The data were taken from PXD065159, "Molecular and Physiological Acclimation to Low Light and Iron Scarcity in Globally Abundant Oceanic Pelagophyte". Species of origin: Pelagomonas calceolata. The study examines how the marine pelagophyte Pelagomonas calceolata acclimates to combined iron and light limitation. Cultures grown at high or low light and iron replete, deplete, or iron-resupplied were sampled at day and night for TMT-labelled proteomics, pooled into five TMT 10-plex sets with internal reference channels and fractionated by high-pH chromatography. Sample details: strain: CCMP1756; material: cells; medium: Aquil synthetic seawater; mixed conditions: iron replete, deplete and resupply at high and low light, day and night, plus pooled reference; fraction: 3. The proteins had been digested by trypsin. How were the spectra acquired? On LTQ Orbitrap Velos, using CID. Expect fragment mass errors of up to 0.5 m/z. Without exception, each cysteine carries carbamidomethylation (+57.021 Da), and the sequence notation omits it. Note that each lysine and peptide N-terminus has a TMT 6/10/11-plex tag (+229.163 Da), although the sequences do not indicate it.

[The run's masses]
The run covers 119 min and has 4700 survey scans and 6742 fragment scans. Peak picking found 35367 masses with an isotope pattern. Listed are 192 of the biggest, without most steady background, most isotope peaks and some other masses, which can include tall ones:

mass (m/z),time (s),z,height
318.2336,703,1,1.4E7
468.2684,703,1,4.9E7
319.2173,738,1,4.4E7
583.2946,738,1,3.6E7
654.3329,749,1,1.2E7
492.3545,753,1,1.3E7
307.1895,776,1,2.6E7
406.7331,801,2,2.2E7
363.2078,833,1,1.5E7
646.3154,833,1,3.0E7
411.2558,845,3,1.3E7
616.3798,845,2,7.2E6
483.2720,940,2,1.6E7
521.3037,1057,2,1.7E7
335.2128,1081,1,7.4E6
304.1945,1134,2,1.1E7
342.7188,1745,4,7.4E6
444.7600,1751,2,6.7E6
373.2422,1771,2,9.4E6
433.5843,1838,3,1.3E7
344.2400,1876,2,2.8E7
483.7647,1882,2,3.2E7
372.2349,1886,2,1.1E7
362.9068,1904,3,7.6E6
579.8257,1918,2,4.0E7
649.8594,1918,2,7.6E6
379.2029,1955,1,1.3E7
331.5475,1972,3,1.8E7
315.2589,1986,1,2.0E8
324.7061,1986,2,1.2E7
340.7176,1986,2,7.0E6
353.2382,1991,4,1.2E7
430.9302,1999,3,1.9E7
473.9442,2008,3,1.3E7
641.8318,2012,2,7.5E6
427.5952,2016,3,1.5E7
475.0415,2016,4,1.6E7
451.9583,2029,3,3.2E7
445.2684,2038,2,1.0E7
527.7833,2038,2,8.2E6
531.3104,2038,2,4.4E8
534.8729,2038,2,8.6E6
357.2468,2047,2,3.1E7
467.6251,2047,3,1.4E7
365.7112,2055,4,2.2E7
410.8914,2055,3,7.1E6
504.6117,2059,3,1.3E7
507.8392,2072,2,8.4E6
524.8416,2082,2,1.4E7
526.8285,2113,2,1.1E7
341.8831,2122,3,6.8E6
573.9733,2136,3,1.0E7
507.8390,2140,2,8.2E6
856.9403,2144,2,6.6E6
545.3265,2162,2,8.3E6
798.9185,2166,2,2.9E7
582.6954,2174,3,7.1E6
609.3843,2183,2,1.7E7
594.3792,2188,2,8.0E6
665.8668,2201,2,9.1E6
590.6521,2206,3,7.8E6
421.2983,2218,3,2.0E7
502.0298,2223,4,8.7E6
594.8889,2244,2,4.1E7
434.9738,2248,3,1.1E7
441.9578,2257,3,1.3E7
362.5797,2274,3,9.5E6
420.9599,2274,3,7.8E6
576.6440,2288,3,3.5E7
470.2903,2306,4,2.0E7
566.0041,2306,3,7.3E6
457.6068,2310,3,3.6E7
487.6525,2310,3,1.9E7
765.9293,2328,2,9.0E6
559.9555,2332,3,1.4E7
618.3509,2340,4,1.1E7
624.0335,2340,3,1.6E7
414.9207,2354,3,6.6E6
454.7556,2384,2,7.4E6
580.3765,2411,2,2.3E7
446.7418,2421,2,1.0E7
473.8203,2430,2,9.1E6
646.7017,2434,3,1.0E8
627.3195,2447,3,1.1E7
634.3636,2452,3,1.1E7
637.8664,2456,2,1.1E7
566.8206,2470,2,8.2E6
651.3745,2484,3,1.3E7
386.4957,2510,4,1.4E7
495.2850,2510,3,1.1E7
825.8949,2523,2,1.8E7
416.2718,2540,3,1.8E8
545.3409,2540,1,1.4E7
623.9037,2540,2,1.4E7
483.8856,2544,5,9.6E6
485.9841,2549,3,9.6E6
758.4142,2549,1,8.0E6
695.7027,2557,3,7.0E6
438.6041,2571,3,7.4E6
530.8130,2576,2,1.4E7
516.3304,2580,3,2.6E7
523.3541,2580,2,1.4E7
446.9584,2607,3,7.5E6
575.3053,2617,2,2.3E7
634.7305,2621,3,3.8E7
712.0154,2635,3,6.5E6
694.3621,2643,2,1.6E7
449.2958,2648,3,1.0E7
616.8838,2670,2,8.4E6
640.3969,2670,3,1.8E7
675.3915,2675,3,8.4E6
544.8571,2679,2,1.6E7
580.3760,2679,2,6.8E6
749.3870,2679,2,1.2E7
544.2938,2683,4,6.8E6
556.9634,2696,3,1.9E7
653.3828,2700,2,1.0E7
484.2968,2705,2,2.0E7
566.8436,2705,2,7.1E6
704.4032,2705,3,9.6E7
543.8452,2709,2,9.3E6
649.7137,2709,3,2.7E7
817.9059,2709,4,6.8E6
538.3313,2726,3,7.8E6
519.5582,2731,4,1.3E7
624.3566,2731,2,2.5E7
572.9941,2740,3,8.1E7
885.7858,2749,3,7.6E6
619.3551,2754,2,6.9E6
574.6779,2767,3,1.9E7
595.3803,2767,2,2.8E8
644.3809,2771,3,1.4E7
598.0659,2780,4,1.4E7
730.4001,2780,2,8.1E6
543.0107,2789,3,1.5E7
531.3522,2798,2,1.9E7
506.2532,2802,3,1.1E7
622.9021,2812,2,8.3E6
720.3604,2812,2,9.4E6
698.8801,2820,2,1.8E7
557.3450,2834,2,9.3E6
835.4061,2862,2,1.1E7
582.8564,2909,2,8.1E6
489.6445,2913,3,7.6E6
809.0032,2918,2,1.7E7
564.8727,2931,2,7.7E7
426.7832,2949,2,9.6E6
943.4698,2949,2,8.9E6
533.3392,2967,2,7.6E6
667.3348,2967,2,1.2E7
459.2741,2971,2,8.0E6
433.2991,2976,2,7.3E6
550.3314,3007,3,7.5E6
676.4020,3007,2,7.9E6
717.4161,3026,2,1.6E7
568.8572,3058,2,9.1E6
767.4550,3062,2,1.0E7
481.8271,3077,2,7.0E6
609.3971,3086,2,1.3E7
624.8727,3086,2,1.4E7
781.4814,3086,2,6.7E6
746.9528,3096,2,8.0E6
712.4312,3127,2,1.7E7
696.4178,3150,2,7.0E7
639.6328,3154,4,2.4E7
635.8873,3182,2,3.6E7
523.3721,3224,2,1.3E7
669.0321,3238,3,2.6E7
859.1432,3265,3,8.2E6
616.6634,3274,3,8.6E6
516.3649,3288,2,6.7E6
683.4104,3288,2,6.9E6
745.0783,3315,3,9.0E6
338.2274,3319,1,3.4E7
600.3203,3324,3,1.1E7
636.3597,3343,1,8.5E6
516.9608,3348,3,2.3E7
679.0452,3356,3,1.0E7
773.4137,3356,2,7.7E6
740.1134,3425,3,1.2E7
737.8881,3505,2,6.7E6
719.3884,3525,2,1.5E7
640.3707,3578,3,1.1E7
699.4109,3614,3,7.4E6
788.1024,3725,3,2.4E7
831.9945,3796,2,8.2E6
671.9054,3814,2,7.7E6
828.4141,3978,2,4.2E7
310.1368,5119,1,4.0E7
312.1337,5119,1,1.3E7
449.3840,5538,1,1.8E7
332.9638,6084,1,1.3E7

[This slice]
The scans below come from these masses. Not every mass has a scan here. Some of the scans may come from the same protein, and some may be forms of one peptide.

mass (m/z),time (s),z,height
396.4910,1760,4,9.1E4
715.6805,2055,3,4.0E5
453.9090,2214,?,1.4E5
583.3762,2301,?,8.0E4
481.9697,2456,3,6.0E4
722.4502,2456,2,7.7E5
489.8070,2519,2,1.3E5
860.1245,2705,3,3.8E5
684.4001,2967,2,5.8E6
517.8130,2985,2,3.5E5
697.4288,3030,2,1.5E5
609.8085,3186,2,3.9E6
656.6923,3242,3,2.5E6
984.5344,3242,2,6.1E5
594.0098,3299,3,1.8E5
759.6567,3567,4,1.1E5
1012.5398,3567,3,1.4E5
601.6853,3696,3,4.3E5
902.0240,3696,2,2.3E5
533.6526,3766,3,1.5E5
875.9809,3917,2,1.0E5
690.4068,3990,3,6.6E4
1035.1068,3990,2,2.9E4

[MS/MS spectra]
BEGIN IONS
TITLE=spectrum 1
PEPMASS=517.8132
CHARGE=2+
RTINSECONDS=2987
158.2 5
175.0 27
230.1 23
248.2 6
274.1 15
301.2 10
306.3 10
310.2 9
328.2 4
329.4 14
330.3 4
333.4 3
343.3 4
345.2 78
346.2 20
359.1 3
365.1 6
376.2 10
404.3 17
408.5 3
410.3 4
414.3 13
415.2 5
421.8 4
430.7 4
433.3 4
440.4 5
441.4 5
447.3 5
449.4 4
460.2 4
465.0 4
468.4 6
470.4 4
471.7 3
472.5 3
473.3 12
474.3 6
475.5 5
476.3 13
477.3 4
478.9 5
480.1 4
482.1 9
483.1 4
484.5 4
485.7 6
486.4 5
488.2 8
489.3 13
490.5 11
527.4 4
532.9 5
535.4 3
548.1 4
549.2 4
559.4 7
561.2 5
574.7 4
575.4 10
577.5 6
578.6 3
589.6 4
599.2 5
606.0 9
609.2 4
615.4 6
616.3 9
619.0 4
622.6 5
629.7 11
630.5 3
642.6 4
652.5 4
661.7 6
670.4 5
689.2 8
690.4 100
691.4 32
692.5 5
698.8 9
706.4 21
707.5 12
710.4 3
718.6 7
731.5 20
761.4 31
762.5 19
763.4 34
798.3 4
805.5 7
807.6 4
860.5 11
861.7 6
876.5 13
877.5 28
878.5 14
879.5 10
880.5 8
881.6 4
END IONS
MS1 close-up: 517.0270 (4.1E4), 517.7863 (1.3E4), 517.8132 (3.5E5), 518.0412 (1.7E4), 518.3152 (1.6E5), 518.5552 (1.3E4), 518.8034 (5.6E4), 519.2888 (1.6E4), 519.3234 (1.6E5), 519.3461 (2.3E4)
Interpreted peaks: [(175.0, "y1"), (274.1, "y2"), (345.2, "y3"), (460.2, "y4"), (559.4, "y5"), (706.4, "y6"), (329.4, "b1"), (476.3, "b2"), (575.4, "b3"), (690.4, "b4"), (761.4, "b5"), (860.5, "b6"), (328.2, "y3-NH3"), (301.2, "a1"), (477.3, "b2 M+1"), (691.4, "b4 M+1"), (707.5, "y6 M+1"), (762.5, "b5 M+1"), (861.7, "b6 M+1")]
Sequence: VFVDAVR
Confidence in the match: 99%
Source protein: Nucleoporin Nup133/Nup155-like N-terminal domain-containing protein (PCAL00307_LOCUS15629, A0A7S4A0V2)

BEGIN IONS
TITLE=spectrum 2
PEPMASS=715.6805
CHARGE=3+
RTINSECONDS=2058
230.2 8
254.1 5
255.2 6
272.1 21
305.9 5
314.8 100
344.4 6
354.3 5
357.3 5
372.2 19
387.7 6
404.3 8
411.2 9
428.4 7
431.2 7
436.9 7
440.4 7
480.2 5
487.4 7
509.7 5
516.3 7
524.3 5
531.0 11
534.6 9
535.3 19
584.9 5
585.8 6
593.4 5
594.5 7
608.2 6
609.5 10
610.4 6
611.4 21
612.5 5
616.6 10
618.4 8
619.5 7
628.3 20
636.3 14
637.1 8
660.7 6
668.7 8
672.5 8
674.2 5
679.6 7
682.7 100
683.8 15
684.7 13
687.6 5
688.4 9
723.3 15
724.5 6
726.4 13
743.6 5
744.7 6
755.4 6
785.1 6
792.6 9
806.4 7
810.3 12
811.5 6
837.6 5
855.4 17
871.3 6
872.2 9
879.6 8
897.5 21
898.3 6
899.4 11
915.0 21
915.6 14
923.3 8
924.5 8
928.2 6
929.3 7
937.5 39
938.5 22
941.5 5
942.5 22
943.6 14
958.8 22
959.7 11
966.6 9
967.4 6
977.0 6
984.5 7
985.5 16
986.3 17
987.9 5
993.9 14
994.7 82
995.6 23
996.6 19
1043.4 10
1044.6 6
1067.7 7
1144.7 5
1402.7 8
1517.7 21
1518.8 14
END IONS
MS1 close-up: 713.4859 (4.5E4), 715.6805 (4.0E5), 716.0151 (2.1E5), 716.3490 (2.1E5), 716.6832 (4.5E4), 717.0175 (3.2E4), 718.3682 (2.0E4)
Interpreted peaks: [(272.1, "y2"), (428.4, "y3"), (628.3, "y5"), (314.8, "y5++"), (372.2, "y6++"), (872.2, "y7"), (436.9, "y7++"), (531.0, "y9++"), (755.4, "y14++"), (871.3, "y16++"), (915.0, "y17++"), (404.3, "b2"), (535.3, "b3"), (636.3, "b4"), (723.3, "b5"), (810.3, "b6"), (897.5, "b7"), (984.5, "b8"), (1402.7, "b12"), (1517.7, "b13"), (937.5, "b16++"), (986.3, "b17++"), (255.2, "y2-NH3"), (524.3, "y4-NH3"), (611.4, "y5-NH3"), (726.4, "y6-NH3"), (855.4, "y7-NH3"), (941.5, "y8-H2O"), (942.5, "y8-NH3"), (618.4, "b4-H2O"), (966.6, "b8-H2O"), (411.2, "y3-NH3 or y11-H2O+++"), (612.5, "y5-NH3 M+1"), (724.5, "b5 M+1"), (898.3, "b7 M+1"), (943.6, "y8-NH3 M+1"), (967.4, "b8-H2O M+1"), (1518.8, "b13 M+1")]
Sequence: SSMTSSSSTTSEDSLRPR
Confidence in the match: 99%
Source protein: Nucleoporin Nup133/Nup155-like N-terminal domain-containing protein (PCAL00307_LOCUS15629, A0A7S4A0V2)

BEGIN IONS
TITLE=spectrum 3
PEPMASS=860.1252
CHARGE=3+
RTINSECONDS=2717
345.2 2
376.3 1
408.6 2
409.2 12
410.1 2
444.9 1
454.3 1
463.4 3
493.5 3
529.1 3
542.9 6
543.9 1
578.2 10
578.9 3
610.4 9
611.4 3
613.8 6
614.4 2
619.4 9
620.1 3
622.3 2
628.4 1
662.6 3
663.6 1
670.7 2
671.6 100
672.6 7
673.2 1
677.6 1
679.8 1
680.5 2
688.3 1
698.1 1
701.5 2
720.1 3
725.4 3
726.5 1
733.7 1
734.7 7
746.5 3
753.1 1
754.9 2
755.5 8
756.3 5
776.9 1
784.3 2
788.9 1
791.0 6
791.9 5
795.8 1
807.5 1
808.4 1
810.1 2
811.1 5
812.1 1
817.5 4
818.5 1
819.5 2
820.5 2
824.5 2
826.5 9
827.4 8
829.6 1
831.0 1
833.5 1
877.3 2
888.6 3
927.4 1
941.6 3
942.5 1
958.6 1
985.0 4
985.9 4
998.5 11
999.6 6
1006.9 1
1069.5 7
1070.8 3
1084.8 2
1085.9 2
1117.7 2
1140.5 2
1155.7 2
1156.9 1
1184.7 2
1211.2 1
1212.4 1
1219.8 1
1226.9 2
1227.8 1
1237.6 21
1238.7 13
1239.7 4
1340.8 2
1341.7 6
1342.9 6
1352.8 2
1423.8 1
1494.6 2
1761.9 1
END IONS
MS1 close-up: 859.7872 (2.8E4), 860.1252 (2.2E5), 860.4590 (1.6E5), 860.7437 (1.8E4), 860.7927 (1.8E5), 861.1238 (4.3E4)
Interpreted peaks: [(463.4, "y2"), (610.4, "y3"), (725.4, "y4"), (826.5, "y5"), (941.6, "y6"), (998.5, "y7"), (1069.5, "y8"), (1140.5, "y9"), (1237.6, "y10"), (619.4, "y10++"), (817.5, "b3"), (409.2, "b3++"), (888.6, "b4"), (493.5, "b5++"), (542.9, "b6++"), (1155.7, "b7"), (578.2, "b7++"), (613.8, "b8++"), (1341.7, "b9"), (671.6, "b9++"), (720.1, "b10++"), (755.5, "b11++"), (791.0, "b12++"), (819.5, "b13++"), (985.0, "b16++"), (746.5, "b11-H2O++"), (611.4, "y3 M+1"), (726.5, "y4 M+1"), (818.5, "b3 M+1"), (942.5, "y6 M+1"), (999.6, "y7 M+1"), (1238.7, "y10 M+1"), (1342.9, "b9 M+1")]
Sequence: DKDAPVAADPAAGDTDFSK
Confidence in the match: 99%
Source protein: STI1 domain-containing protein (PECAL_3P21020, A0A8J2SHT3)

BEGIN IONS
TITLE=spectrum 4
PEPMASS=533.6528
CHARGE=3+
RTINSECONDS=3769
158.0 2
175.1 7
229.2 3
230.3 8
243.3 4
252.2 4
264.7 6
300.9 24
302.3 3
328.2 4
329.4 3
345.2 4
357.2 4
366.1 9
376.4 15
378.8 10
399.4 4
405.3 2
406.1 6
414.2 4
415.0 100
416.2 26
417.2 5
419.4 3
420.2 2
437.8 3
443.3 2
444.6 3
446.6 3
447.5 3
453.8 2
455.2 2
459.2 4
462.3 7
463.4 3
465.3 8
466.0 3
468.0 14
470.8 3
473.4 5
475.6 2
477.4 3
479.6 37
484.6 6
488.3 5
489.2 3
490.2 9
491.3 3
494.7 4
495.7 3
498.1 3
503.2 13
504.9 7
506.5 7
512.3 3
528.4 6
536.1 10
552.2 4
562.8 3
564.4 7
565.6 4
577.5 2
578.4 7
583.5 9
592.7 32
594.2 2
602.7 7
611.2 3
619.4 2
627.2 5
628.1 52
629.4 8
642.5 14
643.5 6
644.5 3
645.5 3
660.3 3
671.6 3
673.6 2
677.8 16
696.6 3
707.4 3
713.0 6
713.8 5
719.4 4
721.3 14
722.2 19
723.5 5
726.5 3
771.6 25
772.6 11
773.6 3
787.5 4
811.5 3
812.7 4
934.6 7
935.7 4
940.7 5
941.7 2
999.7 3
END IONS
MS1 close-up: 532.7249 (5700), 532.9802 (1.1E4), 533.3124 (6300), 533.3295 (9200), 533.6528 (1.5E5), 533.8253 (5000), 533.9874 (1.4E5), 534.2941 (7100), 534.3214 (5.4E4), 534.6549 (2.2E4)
Interpreted peaks: [(345.2, "y3"), (416.2, "y4"), (642.5, "y6"), (771.6, "y7"), (999.7, "y9"), (300.9, "b3++"), (415.0, "b5++"), (479.6, "b6++"), (536.1, "b7++"), (592.7, "b8++"), (628.1, "b9++"), (677.8, "b10++"), (583.5, "b3-NH3 or b8-H2O++"), (417.2, "y4 M+1"), (643.5, "y6 M+1"), (772.6, "y7 M+1")]
Sequence: VRDLDELLAVAR
Confidence in the match: 99%
Source protein: Nucleoporin Nup133/Nup155-like N-terminal domain-containing protein (PCAL00307_LOCUS15629, A0A7S4A0V2)

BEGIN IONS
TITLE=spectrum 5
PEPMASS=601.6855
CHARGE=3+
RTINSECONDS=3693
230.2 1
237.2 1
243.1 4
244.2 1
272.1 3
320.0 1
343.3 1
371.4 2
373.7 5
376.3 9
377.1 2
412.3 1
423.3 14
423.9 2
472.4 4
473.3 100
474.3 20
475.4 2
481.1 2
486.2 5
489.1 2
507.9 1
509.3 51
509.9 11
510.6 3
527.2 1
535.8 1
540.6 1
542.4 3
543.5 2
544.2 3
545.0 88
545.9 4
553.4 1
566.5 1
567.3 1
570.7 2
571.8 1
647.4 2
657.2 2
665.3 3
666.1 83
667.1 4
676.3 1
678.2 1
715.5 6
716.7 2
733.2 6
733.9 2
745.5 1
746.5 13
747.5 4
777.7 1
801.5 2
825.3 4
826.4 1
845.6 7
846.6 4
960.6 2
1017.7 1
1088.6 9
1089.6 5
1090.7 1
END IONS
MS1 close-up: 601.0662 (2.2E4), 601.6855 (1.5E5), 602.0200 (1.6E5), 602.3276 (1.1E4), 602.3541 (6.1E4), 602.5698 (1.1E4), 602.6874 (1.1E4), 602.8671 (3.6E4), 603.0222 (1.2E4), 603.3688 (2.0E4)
Interpreted peaks: [(376.3, "y1"), (473.3, "y2"), (715.5, "y4"), (647.4, "b4"), (746.5, "b5"), (845.6, "b6"), (423.3, "b6++"), (960.6, "b7"), (509.3, "b8++"), (1088.6, "b9"), (545.0, "b9++"), (666.1, "b11++"), (474.3, "y2 M+1"), (716.7, "y4 M+1"), (747.5, "b5 M+1"), (846.6, "b6 M+1"), (1089.6, "b9 M+1")]
Sequence: FAQAVVDGALEPK
Confidence in the match: 99%
Source protein: protein disulfide-isomerase (PECAL_4P27180, A0A8J2X553)

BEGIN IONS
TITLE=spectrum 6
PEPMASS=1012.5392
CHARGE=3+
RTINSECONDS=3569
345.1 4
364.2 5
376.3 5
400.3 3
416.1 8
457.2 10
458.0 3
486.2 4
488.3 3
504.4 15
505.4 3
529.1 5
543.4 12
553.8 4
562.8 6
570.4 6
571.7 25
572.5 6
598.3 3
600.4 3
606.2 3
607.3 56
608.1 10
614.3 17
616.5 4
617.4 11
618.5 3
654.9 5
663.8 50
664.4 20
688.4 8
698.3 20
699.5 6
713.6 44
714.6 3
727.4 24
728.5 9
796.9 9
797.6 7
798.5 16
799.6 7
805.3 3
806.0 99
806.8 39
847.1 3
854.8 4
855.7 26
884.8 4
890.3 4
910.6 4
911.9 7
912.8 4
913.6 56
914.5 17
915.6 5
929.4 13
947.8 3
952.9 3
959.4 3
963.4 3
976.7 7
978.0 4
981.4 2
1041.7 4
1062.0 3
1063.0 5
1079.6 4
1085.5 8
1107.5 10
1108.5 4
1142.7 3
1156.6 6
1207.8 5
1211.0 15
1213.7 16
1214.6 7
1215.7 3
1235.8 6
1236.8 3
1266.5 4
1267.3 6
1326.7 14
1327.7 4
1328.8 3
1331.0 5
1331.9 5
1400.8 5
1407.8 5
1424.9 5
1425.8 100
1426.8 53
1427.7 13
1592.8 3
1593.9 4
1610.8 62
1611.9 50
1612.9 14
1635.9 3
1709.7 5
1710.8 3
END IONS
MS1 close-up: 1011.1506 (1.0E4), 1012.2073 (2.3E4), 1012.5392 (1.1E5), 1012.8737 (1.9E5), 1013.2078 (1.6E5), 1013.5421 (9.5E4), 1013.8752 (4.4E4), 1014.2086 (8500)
Interpreted peaks: [(376.3, "y1"), (504.4, "y2"), (617.4, "y3"), (688.4, "y4"), (913.6, "y6"), (1041.7, "y7"), (1156.6, "y8"), (1400.8, "y10"), (1610.8, "y12"), (806.0, "y12++"), (855.7, "y13++"), (947.8, "y15++"), (543.4, "b5"), (614.3, "b6"), (727.4, "b7"), (798.5, "b8"), (1085.5, "b11"), (1142.7, "b12"), (1213.7, "b13"), (607.3, "b13++"), (1326.7, "b14"), (663.8, "b14++"), (1425.8, "b15"), (713.6, "b15++"), (1635.9, "b17"), (600.4, "y3-NH3"), (1592.8, "y12-H2O"), (1593.9, "y12-NH3"), (598.3, "b13-H2O++"), (1407.8, "b15-H2O"), (457.2, "y6++ or b9++"), (505.4, "y2 M+1"), (618.5, "y3 M+1"), (728.5, "b7 M+1"), (914.5, "y6 M+1"), (1214.6, "b13 M+1"), (1327.7, "b14 M+1"), (1426.8, "b15 M+1"), (1611.9, "y12 M+1")]
Sequence: GGAGAALADGDGALVPLDEDQPQALQK
Confidence in the match: 99%
Source protein: Uncharacterized protein (PECAL_2P26730, A0A8J2WV41)

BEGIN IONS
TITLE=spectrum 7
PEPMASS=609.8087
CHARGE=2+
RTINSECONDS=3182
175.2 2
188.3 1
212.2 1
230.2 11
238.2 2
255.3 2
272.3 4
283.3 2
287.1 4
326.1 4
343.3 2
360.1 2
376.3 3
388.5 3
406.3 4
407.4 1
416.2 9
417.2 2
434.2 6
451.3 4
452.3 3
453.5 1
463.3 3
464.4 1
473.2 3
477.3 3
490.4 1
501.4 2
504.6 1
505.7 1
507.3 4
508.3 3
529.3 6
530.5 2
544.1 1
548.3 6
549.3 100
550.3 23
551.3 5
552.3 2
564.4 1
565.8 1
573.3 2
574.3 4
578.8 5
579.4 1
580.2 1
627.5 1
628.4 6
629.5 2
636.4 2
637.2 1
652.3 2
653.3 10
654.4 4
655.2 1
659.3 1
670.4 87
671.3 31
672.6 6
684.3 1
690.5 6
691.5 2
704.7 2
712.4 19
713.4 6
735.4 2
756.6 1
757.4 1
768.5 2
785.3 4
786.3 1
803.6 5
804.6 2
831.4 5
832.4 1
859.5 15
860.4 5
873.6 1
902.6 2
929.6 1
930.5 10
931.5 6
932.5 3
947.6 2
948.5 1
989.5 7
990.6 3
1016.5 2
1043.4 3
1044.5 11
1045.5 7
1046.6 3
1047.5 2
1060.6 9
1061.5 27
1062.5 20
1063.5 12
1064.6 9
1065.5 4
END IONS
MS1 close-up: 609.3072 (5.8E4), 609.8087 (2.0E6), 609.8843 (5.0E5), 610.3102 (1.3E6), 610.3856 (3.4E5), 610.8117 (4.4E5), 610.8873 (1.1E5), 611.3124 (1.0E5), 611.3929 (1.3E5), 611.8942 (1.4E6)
Interpreted peaks: [(175.2, "y1"), (507.3, "y4"), (670.4, "y5"), (785.3, "y6"), (287.1, "b1"), (434.2, "b2"), (549.3, "b3"), (712.4, "b4"), (859.5, "b5"), (930.5, "b6"), (1044.5, "b7"), (653.3, "y5-NH3"), (416.2, "b2-H2O"), (406.3, "a2"), (831.4, "a5"), (417.2, "b2-H2O M+1"), (550.3, "b3 M+1"), (654.4, "y5-NH3 M+1"), (671.3, "y5 M+1"), (713.4, "b4 M+1"), (786.3, "y6 M+1"), (860.4, "b5 M+1"), (931.5, "b6 M+1"), (1045.5, "b7 M+1")]
Sequence: GFDYFANR
Confidence in the match: 99%
Source protein: protein disulfide-isomerase (PECAL_4P27180, A0A8J2X553)

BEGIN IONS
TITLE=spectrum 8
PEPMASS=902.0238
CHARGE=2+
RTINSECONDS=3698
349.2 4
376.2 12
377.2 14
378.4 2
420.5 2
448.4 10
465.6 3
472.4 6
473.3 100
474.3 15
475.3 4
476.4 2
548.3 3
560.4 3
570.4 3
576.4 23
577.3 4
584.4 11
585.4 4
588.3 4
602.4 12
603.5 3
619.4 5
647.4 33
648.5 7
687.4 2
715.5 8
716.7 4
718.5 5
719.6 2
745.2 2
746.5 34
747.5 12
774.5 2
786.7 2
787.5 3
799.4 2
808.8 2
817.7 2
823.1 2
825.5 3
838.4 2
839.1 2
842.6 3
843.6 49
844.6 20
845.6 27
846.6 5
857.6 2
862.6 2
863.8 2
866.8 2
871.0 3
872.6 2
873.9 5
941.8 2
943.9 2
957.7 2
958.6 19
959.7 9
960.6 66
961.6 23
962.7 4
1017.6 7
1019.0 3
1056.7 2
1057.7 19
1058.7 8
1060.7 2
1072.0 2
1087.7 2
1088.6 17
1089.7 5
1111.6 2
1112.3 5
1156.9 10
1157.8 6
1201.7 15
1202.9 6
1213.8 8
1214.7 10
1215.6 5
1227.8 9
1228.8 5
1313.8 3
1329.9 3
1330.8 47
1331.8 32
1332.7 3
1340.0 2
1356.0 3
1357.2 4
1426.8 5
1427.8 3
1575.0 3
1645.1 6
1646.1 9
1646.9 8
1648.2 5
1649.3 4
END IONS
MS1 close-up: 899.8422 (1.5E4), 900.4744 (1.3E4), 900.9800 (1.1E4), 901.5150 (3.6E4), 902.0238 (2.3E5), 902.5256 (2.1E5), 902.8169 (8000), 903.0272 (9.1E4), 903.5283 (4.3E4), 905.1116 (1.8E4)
The same neutral mass as scan 5, at another charge and at about the same time. Shared peaks include scan 5's b4, b5, b6, b7, b9, y1, y2 and y4.
Interpreted peaks: [(376.2, "y1"), (473.3, "y2"), (602.4, "y3"), (715.5, "y4"), (843.6, "y6"), (958.6, "y7"), (1057.7, "y8"), (1227.8, "y10"), (1426.8, "y12"), (377.2, "b1"), (448.4, "b2"), (576.4, "b3"), (647.4, "b4"), (746.5, "b5"), (845.6, "b6"), (960.6, "b7"), (1017.6, "b8"), (1088.6, "b9"), (1201.7, "b10"), (1330.8, "b11"), (1427.8, "b12"), (584.4, "y3-H2O"), (825.5, "y6-H2O"), (1313.8, "b11-NH3"), (349.2, "a1"), (420.5, "a2"), (548.3, "a3"), (619.4, "a4"), (718.5, "a5"), (474.3, "y2 M+1"), (577.3, "b3 M+1"), (603.5, "y3 M+1"), (648.5, "b4 M+1"), (716.7, "y4 M+1"), (747.5, "b5 M+1"), (844.6, "y6 M+1"), (846.6, "b6 M+1"), (959.7, "y7 M+1"), (961.6, "b7 M+1"), (1058.7, "y8 M+1"), (1089.7, "b9 M+1"), (1202.9, "b10 M+1"), (1228.8, "y10 M+1"), (1331.8, "b11 M+1")]
Sequence: FAQAVVDGALEPK
Confidence in the match: 99%
Source protein: protein disulfide-isomerase (PECAL_4P27180, A0A8J2X553)

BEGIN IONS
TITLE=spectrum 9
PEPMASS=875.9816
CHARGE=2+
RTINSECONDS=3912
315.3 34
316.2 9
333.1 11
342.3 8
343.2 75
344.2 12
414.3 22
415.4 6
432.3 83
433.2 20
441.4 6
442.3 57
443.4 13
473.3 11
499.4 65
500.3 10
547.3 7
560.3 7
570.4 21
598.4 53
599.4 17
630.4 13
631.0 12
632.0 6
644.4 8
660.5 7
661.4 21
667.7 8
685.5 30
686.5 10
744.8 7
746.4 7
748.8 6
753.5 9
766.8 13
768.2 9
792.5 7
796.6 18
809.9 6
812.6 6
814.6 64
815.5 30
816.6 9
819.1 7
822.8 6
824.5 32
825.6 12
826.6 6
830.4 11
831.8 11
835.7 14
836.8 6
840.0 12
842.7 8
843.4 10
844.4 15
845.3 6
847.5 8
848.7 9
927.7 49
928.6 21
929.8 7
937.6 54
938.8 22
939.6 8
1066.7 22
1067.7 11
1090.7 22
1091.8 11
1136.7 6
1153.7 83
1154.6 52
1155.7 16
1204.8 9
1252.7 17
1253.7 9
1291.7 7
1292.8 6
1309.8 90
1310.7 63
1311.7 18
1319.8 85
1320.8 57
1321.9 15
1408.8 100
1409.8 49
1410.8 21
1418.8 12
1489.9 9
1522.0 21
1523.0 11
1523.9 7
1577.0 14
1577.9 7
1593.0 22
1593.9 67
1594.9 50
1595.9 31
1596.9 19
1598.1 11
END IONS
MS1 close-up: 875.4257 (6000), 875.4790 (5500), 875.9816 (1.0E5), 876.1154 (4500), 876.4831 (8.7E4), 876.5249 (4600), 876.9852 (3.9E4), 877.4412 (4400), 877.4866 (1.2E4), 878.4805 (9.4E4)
Interpreted peaks: [(333.1, "y3"), (432.3, "y4"), (547.3, "y5"), (661.4, "y6"), (824.5, "y7"), (937.6, "y8"), (1066.7, "y9"), (1153.7, "y10"), (1252.7, "y11"), (1309.8, "y12"), (1408.8, "y13"), (442.3, "b2"), (499.4, "b3"), (598.4, "b4"), (685.5, "b5"), (814.6, "b6"), (927.7, "b7"), (1090.7, "b8"), (1204.8, "b9"), (1319.8, "b10"), (1418.8, "b11"), (1489.9, "b12"), (1577.0, "b13"), (644.4, "y6-NH3"), (1136.7, "y10-NH3"), (1291.7, "y12-H2O"), (796.6, "b6-H2O"), (315.3, "a1"), (570.4, "a4"), (433.2, "y4 M+1"), (443.4, "b2 M+1"), (500.3, "b3 M+1"), (599.4, "b4 M+1"), (686.5, "b5 M+1"), (815.5, "b6 M+1"), (825.6, "y7 M+1"), (928.6, "b7 M+1"), (938.8, "y8 M+1"), (1067.7, "y9 M+1"), (1091.8, "b8 M+1"), (1154.6, "y10 M+1"), (1253.7, "y11 M+1"), (1292.8, "y12-H2O M+1"), (1310.7, "y12 M+1"), (1320.8, "b10 M+1"), (1409.8, "y13 M+1"), (1577.9, "b13 M+1")]
Sequence: LVGVSELYNDVASR
Confidence in the match: 99%
Source protein: Nucleoporin Nup133/Nup155-like N-terminal domain-containing protein (PCAL00307_LOCUS15629, A0A7S4A0V2)

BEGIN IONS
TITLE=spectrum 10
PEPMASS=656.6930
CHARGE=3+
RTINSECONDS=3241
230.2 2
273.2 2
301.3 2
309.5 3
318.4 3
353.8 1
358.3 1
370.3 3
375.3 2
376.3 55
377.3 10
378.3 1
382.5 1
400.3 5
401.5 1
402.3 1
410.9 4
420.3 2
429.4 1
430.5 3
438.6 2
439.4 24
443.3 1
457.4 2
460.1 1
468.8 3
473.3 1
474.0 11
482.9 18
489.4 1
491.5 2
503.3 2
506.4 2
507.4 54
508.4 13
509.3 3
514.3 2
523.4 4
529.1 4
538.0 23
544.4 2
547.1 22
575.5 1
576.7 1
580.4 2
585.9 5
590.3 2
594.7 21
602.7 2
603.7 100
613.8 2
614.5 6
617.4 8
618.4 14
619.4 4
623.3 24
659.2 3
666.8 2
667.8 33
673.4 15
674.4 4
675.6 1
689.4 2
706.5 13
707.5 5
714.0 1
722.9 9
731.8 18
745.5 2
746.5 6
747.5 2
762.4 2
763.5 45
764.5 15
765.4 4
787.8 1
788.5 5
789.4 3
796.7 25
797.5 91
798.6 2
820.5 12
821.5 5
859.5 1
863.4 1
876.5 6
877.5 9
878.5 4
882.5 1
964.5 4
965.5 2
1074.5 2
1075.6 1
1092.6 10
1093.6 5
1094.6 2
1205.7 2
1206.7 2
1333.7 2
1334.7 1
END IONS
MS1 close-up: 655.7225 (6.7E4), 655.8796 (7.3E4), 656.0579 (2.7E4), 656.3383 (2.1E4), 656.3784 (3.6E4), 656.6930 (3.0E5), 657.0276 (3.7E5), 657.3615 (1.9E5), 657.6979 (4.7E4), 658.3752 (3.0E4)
Interpreted peaks: [(376.3, "y1"), (507.4, "y2"), (318.4, "y3++"), (706.5, "y4"), (763.5, "y5"), (876.5, "y6"), (301.3, "b1"), (400.3, "b2"), (457.4, "b3"), (673.4, "b5"), (820.5, "b6"), (877.5, "b7"), (964.5, "b8"), (482.9, "b8++"), (1092.6, "b9"), (547.1, "b9++"), (1205.7, "b10"), (603.7, "b10++"), (667.8, "b12++"), (731.8, "b13++"), (796.7, "b14++"), (617.4, "y3-H2O"), (618.4, "y3-NH3"), (689.4, "y4-NH3"), (746.5, "y5-NH3"), (474.0, "b8-H2O++"), (439.4, "b7++ or b3-H2O"), (538.0, "b9-H2O++ or y8-NH3++"), (722.9, "b13-H2O++ or b13-NH3++"), (377.3, "y1 M+1"), (401.5, "b2 M+1"), (508.4, "y2 M+1"), (619.4, "y3-NH3 M+1"), (674.4, "b5 M+1"), (707.5, "y4 M+1"), (764.5, "y5 M+1"), (821.5, "b6 M+1"), (878.5, "b7 M+1"), (965.5, "b8 M+1"), (1093.6, "b9 M+1"), (1206.7, "b10 M+1")]
Sequence: AVGSEFGSQLGAQMK
Confidence in the match: 99%
Source protein: STI1 domain-containing protein (PECAL_3P21020, A0A8J2SHT3)

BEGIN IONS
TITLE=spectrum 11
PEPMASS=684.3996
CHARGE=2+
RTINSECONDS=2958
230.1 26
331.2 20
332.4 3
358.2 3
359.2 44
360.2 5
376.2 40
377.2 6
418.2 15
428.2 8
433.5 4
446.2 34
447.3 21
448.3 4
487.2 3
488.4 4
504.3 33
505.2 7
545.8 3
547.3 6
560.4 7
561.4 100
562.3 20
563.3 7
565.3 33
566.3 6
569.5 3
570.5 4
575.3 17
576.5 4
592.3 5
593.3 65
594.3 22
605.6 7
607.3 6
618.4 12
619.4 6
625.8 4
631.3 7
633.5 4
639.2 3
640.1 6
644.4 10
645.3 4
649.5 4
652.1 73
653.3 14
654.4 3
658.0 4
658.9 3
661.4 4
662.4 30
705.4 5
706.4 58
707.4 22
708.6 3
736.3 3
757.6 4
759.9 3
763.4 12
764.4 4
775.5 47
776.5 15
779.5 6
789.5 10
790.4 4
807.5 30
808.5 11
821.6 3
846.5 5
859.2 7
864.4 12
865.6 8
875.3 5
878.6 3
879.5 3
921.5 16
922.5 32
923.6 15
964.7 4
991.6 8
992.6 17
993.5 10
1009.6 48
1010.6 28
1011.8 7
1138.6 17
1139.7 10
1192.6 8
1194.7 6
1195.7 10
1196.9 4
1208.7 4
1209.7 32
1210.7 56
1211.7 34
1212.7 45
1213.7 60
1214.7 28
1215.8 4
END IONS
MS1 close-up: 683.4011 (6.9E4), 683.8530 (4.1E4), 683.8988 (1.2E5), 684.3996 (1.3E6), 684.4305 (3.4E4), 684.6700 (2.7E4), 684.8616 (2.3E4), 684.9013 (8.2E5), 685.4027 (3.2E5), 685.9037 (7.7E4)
Interpreted peaks: [(376.2, "y1"), (447.3, "y2"), (504.3, "y3"), (561.4, "y4"), (662.4, "y5"), (775.5, "y6"), (922.5, "y7"), (1009.6, "y8"), (359.2, "b1"), (446.2, "b2"), (593.3, "b3"), (706.4, "b4"), (807.5, "b5"), (864.4, "b6"), (921.5, "b7"), (992.6, "b8"), (644.4, "y5-H2O"), (991.6, "y8-H2O"), (428.2, "b2-H2O"), (575.3, "b3-H2O"), (789.5, "b5-H2O"), (846.5, "b6-H2O"), (331.2, "a1"), (418.2, "a2"), (565.3, "a3"), (360.2, "b1 M+1"), (377.2, "y1 M+1"), (448.3, "y2 M+1"), (505.2, "y3 M+1"), (562.3, "y4 M+1"), (576.5, "b3-H2O M+1"), (594.3, "b3 M+1"), (707.4, "b4 M+1"), (776.5, "y6 M+1"), (790.4, "b5-H2O M+1"), (808.5, "b5 M+1"), (865.6, "b6 M+1"), (923.6, "y7 M+1"), (993.5, "b8 M+1"), (1010.6, "y8 M+1")]
Sequence: ESFLTGGAK
Confidence in the match: 99%
Source protein: Uncharacterized protein (PCAL00307_LOCUS14715, A0A7S4E9Z8)

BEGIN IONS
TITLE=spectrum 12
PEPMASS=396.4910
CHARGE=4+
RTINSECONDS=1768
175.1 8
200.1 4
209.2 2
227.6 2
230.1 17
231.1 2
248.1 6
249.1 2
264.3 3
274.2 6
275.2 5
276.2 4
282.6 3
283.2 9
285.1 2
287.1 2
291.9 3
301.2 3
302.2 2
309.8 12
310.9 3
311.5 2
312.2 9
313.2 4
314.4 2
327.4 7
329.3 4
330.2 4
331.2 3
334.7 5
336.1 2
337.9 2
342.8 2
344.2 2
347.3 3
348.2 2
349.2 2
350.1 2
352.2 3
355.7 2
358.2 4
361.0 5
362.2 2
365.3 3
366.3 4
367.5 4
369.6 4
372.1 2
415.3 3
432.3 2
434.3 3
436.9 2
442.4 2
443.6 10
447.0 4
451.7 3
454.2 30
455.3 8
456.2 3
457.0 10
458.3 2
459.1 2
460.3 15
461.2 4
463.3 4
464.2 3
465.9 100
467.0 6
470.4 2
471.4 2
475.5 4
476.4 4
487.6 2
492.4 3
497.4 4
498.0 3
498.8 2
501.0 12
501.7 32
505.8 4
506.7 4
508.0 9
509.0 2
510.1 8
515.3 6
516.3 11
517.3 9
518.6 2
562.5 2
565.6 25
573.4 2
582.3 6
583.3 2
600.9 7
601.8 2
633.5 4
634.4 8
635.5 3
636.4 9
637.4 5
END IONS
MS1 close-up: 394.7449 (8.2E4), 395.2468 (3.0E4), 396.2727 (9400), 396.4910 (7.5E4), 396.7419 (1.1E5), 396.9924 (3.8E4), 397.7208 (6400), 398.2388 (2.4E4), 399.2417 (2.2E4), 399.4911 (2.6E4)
Interpreted peaks: [(312.2, "y2"), (454.2, "y4"), (582.3, "y5"), (460.3, "b2"), (465.9, "b4++"), (501.7, "b5++"), (565.6, "b6++"), (636.4, "b8++"), (455.3, "y4 M+1"), (461.2, "b2 M+1"), (583.3, "y5 M+1")]
Sequence: TELKAQAAHR
Confidence in the match: 99%
Source protein: Uncharacterized protein (PCAL00307_LOCUS19309, A0A7S4A556)

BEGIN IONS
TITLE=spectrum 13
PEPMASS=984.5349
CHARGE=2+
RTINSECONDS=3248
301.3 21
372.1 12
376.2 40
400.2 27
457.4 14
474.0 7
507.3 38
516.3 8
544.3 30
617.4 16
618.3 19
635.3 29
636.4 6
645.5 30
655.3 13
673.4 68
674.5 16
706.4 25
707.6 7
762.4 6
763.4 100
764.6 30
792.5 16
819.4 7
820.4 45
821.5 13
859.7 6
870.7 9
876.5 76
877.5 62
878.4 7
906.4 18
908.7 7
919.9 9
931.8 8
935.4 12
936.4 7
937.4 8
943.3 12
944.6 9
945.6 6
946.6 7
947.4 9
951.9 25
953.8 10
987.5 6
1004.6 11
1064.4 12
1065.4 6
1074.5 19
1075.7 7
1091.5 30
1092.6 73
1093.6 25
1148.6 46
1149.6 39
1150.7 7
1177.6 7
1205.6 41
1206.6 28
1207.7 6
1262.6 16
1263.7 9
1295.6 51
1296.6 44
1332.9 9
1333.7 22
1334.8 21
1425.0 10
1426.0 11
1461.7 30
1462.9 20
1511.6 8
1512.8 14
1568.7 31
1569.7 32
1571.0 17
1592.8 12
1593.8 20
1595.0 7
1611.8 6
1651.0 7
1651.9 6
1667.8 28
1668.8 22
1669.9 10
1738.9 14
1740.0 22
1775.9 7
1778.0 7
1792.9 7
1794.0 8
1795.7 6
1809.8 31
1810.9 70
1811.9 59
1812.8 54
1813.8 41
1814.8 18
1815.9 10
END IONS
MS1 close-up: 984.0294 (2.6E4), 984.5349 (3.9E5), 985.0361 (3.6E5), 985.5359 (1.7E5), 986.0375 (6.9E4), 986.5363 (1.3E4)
Same neutral mass as scan 10, in a different charge state and at about the same time. Recurring here: that scan's b6, b9, b10, y1, y2, y4, y5 and y6.
Interpreted peaks: [(376.2, "y1"), (507.3, "y2"), (635.3, "y3"), (706.4, "y4"), (763.4, "y5"), (876.5, "y6"), (1004.6, "y7"), (1091.5, "y8"), (1148.6, "y9"), (1295.6, "y10"), (1568.7, "y13"), (1667.8, "y14"), (301.3, "b1"), (400.2, "b2"), (544.3, "b4"), (673.4, "b5"), (820.4, "b6"), (1092.6, "b9"), (1205.6, "b10"), (1262.6, "b11"), (1333.7, "b12"), (1461.7, "b13"), (1592.8, "b14"), (617.4, "y3-H2O"), (618.3, "y3-NH3"), (987.5, "y7-NH3"), (1651.0, "y14-NH3"), (655.3, "b5-H2O"), (946.6, "b8-H2O"), (372.1, "a2"), (516.3, "a4"), (1177.6, "a10"), (1074.5, "b9-H2O or y8-NH3"), (636.4, "y3 M+1"), (674.5, "b5 M+1"), (764.6, "y5 M+1"), (821.5, "b6 M+1"), (1093.6, "b9 M+1"), (1149.6, "y9 M+1"), (1206.6, "b10 M+1"), (1263.7, "b11 M+1"), (1296.6, "y10 M+1"), (1334.8, "b12 M+1"), (1462.9, "b13 M+1"), (1569.7, "y13 M+1"), (1651.9, "y14-NH3 M+1"), (1668.8, "y14 M+1")]
Sequence: AVGSEFGSQLGAQMK
Confidence in the match: 99%
Source protein: STI1 domain-containing protein (PECAL_3P21020, A0A8J2SHT3)

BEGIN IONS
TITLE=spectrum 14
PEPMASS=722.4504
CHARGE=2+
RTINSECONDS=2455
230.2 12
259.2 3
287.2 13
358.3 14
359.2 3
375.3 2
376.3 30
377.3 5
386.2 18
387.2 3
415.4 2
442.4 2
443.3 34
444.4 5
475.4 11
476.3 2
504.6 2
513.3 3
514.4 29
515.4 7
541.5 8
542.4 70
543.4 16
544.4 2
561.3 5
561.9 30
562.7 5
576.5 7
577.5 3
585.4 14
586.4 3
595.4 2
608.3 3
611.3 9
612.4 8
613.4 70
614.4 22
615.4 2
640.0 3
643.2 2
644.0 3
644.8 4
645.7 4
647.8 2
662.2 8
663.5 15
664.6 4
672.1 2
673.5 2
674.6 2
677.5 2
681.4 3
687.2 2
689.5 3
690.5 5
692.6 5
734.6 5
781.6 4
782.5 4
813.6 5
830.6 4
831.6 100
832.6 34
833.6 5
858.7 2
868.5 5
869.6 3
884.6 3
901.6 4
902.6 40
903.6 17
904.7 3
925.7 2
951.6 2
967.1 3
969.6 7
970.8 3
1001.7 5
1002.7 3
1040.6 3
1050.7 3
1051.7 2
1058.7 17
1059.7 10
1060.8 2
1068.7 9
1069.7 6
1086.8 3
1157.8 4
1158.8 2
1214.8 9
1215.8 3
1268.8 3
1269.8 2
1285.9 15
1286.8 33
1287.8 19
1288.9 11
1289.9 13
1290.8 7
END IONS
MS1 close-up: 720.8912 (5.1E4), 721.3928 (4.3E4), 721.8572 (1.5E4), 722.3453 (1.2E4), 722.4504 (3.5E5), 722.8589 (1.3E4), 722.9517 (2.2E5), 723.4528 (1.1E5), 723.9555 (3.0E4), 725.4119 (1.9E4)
Interpreted peaks: [(376.3, "y1"), (475.4, "y2"), (576.5, "y3"), (663.5, "y4"), (734.6, "y5"), (831.6, "y6"), (902.6, "y7"), (1001.7, "y8"), (1058.7, "y9"), (1157.8, "y10"), (287.2, "b1"), (386.2, "b2"), (443.3, "b3"), (542.4, "b4"), (613.4, "b5"), (781.6, "b7"), (868.5, "b8"), (969.6, "b9"), (1068.7, "b10"), (813.6, "y6-H2O"), (884.6, "y7-H2O"), (595.4, "b5-H2O"), (692.6, "b6-H2O"), (951.6, "b9-H2O"), (1050.7, "b10-H2O"), (259.2, "a1"), (514.4, "a4"), (585.4, "a5"), (358.3, "a2 or y1-H2O"), (377.3, "y1 M+1"), (387.2, "b2 M+1"), (444.4, "b3 M+1"), (476.3, "y2 M+1"), (543.4, "b4 M+1"), (577.5, "y3 M+1"), (614.4, "b5 M+1"), (664.6, "y4 M+1"), (832.6, "y6 M+1"), (869.6, "b8 M+1"), (903.6, "y7 M+1"), (970.8, "b9 M+1"), (1002.7, "y8 M+1"), (1051.7, "b10-H2O M+1"), (1059.7, "y9 M+1"), (1069.7, "b10 M+1"), (1158.8, "y10 M+1")]
Sequence: GVGVAPASTVK
Confidence in the match: 99%
Source protein: Uncharacterized protein (PCAL00307_LOCUS2151, A0A7S3ZL39)

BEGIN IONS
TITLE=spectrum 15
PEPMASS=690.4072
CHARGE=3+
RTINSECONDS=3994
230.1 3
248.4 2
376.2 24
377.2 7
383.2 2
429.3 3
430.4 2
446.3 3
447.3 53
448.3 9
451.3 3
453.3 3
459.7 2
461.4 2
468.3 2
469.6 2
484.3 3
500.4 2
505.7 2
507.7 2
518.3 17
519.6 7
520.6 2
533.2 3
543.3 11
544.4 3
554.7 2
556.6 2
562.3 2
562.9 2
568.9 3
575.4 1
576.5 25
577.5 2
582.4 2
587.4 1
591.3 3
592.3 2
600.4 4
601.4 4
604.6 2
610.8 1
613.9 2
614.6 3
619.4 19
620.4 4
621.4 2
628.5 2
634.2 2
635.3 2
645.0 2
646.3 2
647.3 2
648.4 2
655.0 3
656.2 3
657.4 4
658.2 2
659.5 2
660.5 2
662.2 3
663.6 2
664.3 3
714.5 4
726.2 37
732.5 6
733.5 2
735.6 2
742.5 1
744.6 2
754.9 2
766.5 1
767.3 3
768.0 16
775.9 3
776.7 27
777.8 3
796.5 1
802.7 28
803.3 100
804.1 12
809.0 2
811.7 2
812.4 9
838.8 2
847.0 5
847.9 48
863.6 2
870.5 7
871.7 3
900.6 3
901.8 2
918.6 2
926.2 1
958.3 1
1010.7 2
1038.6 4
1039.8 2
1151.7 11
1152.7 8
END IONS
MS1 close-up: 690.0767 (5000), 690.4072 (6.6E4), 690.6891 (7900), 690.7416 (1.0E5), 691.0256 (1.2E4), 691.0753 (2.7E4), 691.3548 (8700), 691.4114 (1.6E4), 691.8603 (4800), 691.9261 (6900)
Interpreted peaks: [(376.2, "y1"), (447.3, "y2"), (518.3, "y3"), (619.4, "y4"), (732.5, "y5"), (600.4, "y9++"), (543.3, "b3"), (870.5, "b6"), (484.3, "b7++"), (1038.6, "b8"), (1151.7, "b9"), (576.5, "b9++"), (726.2, "b11++"), (776.7, "b12++"), (812.4, "b13++"), (847.9, "b14++"), (429.3, "y2-H2O"), (714.5, "y5-H2O"), (900.6, "y6-H2O"), (803.3, "b13-H2O++"), (377.2, "y1 M+1"), (448.3, "y2 M+1"), (544.4, "b3 M+1"), (620.4, "y4 M+1"), (733.5, "y5 M+1"), (871.7, "b6 M+1"), (901.8, "y6-H2O M+1"), (1039.8, "b8 M+1"), (1152.7, "b9 M+1")]
Sequence: EAIPTEPAIWLTAAK
Confidence in the match: 99%
Source protein: PRP1 splicing factor N-terminal domain-containing protein (PECAL_5P23580, A0A8J2SWX2)

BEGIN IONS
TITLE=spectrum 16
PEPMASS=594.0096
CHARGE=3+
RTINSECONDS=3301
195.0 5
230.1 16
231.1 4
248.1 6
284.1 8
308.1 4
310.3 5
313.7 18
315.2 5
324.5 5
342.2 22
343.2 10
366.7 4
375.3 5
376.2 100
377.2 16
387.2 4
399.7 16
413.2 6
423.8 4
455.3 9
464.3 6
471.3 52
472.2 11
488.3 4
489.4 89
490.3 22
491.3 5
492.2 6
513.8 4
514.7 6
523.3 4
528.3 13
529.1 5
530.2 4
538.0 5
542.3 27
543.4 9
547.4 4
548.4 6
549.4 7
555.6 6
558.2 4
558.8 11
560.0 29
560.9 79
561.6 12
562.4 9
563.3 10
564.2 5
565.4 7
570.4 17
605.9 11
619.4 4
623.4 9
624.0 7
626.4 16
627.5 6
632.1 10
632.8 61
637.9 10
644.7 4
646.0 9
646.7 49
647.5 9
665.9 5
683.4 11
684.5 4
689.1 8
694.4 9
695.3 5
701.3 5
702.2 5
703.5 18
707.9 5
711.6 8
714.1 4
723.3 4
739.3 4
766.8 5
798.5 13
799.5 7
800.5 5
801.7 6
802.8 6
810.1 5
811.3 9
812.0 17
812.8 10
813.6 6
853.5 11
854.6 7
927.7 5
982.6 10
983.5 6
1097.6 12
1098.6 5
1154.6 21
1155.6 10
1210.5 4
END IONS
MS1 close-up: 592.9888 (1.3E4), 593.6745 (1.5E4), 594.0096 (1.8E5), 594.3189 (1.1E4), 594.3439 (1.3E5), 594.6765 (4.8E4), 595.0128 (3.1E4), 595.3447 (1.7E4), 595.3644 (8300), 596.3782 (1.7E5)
Interpreted peaks: [(376.2, "y1"), (489.4, "y2"), (626.4, "y3"), (313.7, "y3++"), (683.4, "y4"), (342.2, "y4++"), (798.5, "y5"), (399.7, "y5++"), (464.3, "y6++"), (1210.5, "y8"), (605.9, "y8++"), (471.3, "b2"), (570.4, "b3"), (853.5, "b5"), (982.6, "b6"), (1097.6, "b7"), (1154.6, "b8"), (646.7, "b9++"), (455.3, "y6-H2O++"), (542.3, "a3"), (377.2, "y1 M+1"), (472.2, "b2 M+1"), (490.3, "y2 M+1"), (627.5, "y3 M+1"), (684.5, "y4 M+1"), (799.5, "y5 M+1"), (854.6, "b5 M+1"), (983.5, "b6 M+1"), (1098.6, "b7 M+1"), (1155.6, "b8 M+1")]
Sequence: IQVPWEDGHIK
Confidence in the match: 99%
Source protein: HECT-type E3 ubiquitin transferase (PECAL_3P18630, A0A8J2SSD7)

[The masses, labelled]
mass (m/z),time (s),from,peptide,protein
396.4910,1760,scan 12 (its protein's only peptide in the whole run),TELKAQAAHR,Uncharacterized protein (A0A7S4A556) (rests on one peptide)
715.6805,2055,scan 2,SSMTSSSSTTSEDSLRPR,Nucleoporin Nup133/Nup155-like N-terminal domain-containing protein (A0A7S4A0V2)
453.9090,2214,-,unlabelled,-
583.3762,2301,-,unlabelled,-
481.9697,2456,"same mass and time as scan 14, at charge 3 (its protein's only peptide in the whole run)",GVGVAPASTVK,Uncharacterized protein (A0A7S3ZL39) (rests on one peptide)
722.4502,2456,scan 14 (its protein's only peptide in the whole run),GVGVAPASTVK,Uncharacterized protein (A0A7S3ZL39) (rests on one peptide)
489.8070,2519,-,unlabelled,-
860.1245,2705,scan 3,DKDAPVAADPAAGDTDFSK,STI1 domain-containing protein (A0A8J2SHT3)
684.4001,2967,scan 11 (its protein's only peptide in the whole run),ESFLTGGAK,Uncharacterized protein (A0A7S4E9Z8) (rests on one peptide)
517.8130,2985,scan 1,VFVDAVR,Nucleoporin Nup133/Nup155-like N-terminal domain-containing protein (A0A7S4A0V2)
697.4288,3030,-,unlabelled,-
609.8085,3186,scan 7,GFDYFANR,protein disulfide-isomerase (A0A8J2X553)
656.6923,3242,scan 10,AVGSEFGSQLGAQMK,STI1 domain-containing protein (A0A8J2SHT3)
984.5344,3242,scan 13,AVGSEFGSQLGAQMK,STI1 domain-containing protein (A0A8J2SHT3)
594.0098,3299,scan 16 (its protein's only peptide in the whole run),IQVPWEDGHIK,HECT-type E3 ubiquitin transferase (A0A8J2SSD7) (rests on one peptide)
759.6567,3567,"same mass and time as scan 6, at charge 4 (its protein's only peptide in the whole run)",GGAGAALADGDGALVPLDEDQPQALQK,Uncharacterized protein (A0A8J2WV41) (rests on one peptide)
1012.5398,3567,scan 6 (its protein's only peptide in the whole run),GGAGAALADGDGALVPLDEDQPQALQK,Uncharacterized protein (A0A8J2WV41) (rests on one peptide)
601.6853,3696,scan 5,FAQAVVDGALEPK,protein disulfide-isomerase (A0A8J2X553)
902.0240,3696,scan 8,FAQAVVDGALEPK,protein disulfide-isomerase (A0A8J2X553)
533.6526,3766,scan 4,VRDLDELLAVAR,Nucleoporin Nup133/Nup155-like N-terminal domain-containing protein (A0A7S4A0V2)
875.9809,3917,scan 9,LVGVSELYNDVASR,Nucleoporin Nup133/Nup155-like N-terminal domain-containing protein (A0A7S4A0V2)
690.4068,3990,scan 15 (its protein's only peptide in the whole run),EAIPTEPAIWLTAAK,PRP1 splicing factor N-terminal domain-containing protein (A0A8J2SWX2) (rests on one peptide)
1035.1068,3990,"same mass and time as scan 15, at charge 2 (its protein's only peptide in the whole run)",EAIPTEPAIWLTAAK,PRP1 splicing factor N-terminal domain-containing protein (A0A8J2SWX2) (rests on one peptide)

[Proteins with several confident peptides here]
- Scans 1, 2, 4 and 9: 4 peptides of Nucleoporin Nup133/Nup155-like N-terminal domain-containing protein (PCAL00307_LOCUS15629, A0A7S4A0V2). These scans cover residues 158-164, 427-444, 1407-1418 and 1458-1471 of its 1731 residues.
- Scans 3, 10 and 13: 2 peptides of STI1 domain-containing protein (PECAL_3P21020, A0A8J2SHT3). These scans cover residues 29-47 and 144-158 of its 246 residues.
- Scans 5, 7 and 8: 2 peptides of protein disulfide-isomerase (PECAL_4P27180, A0A8J2X553). These scans cover residues 246-253 and 317-329 of its 466 residues.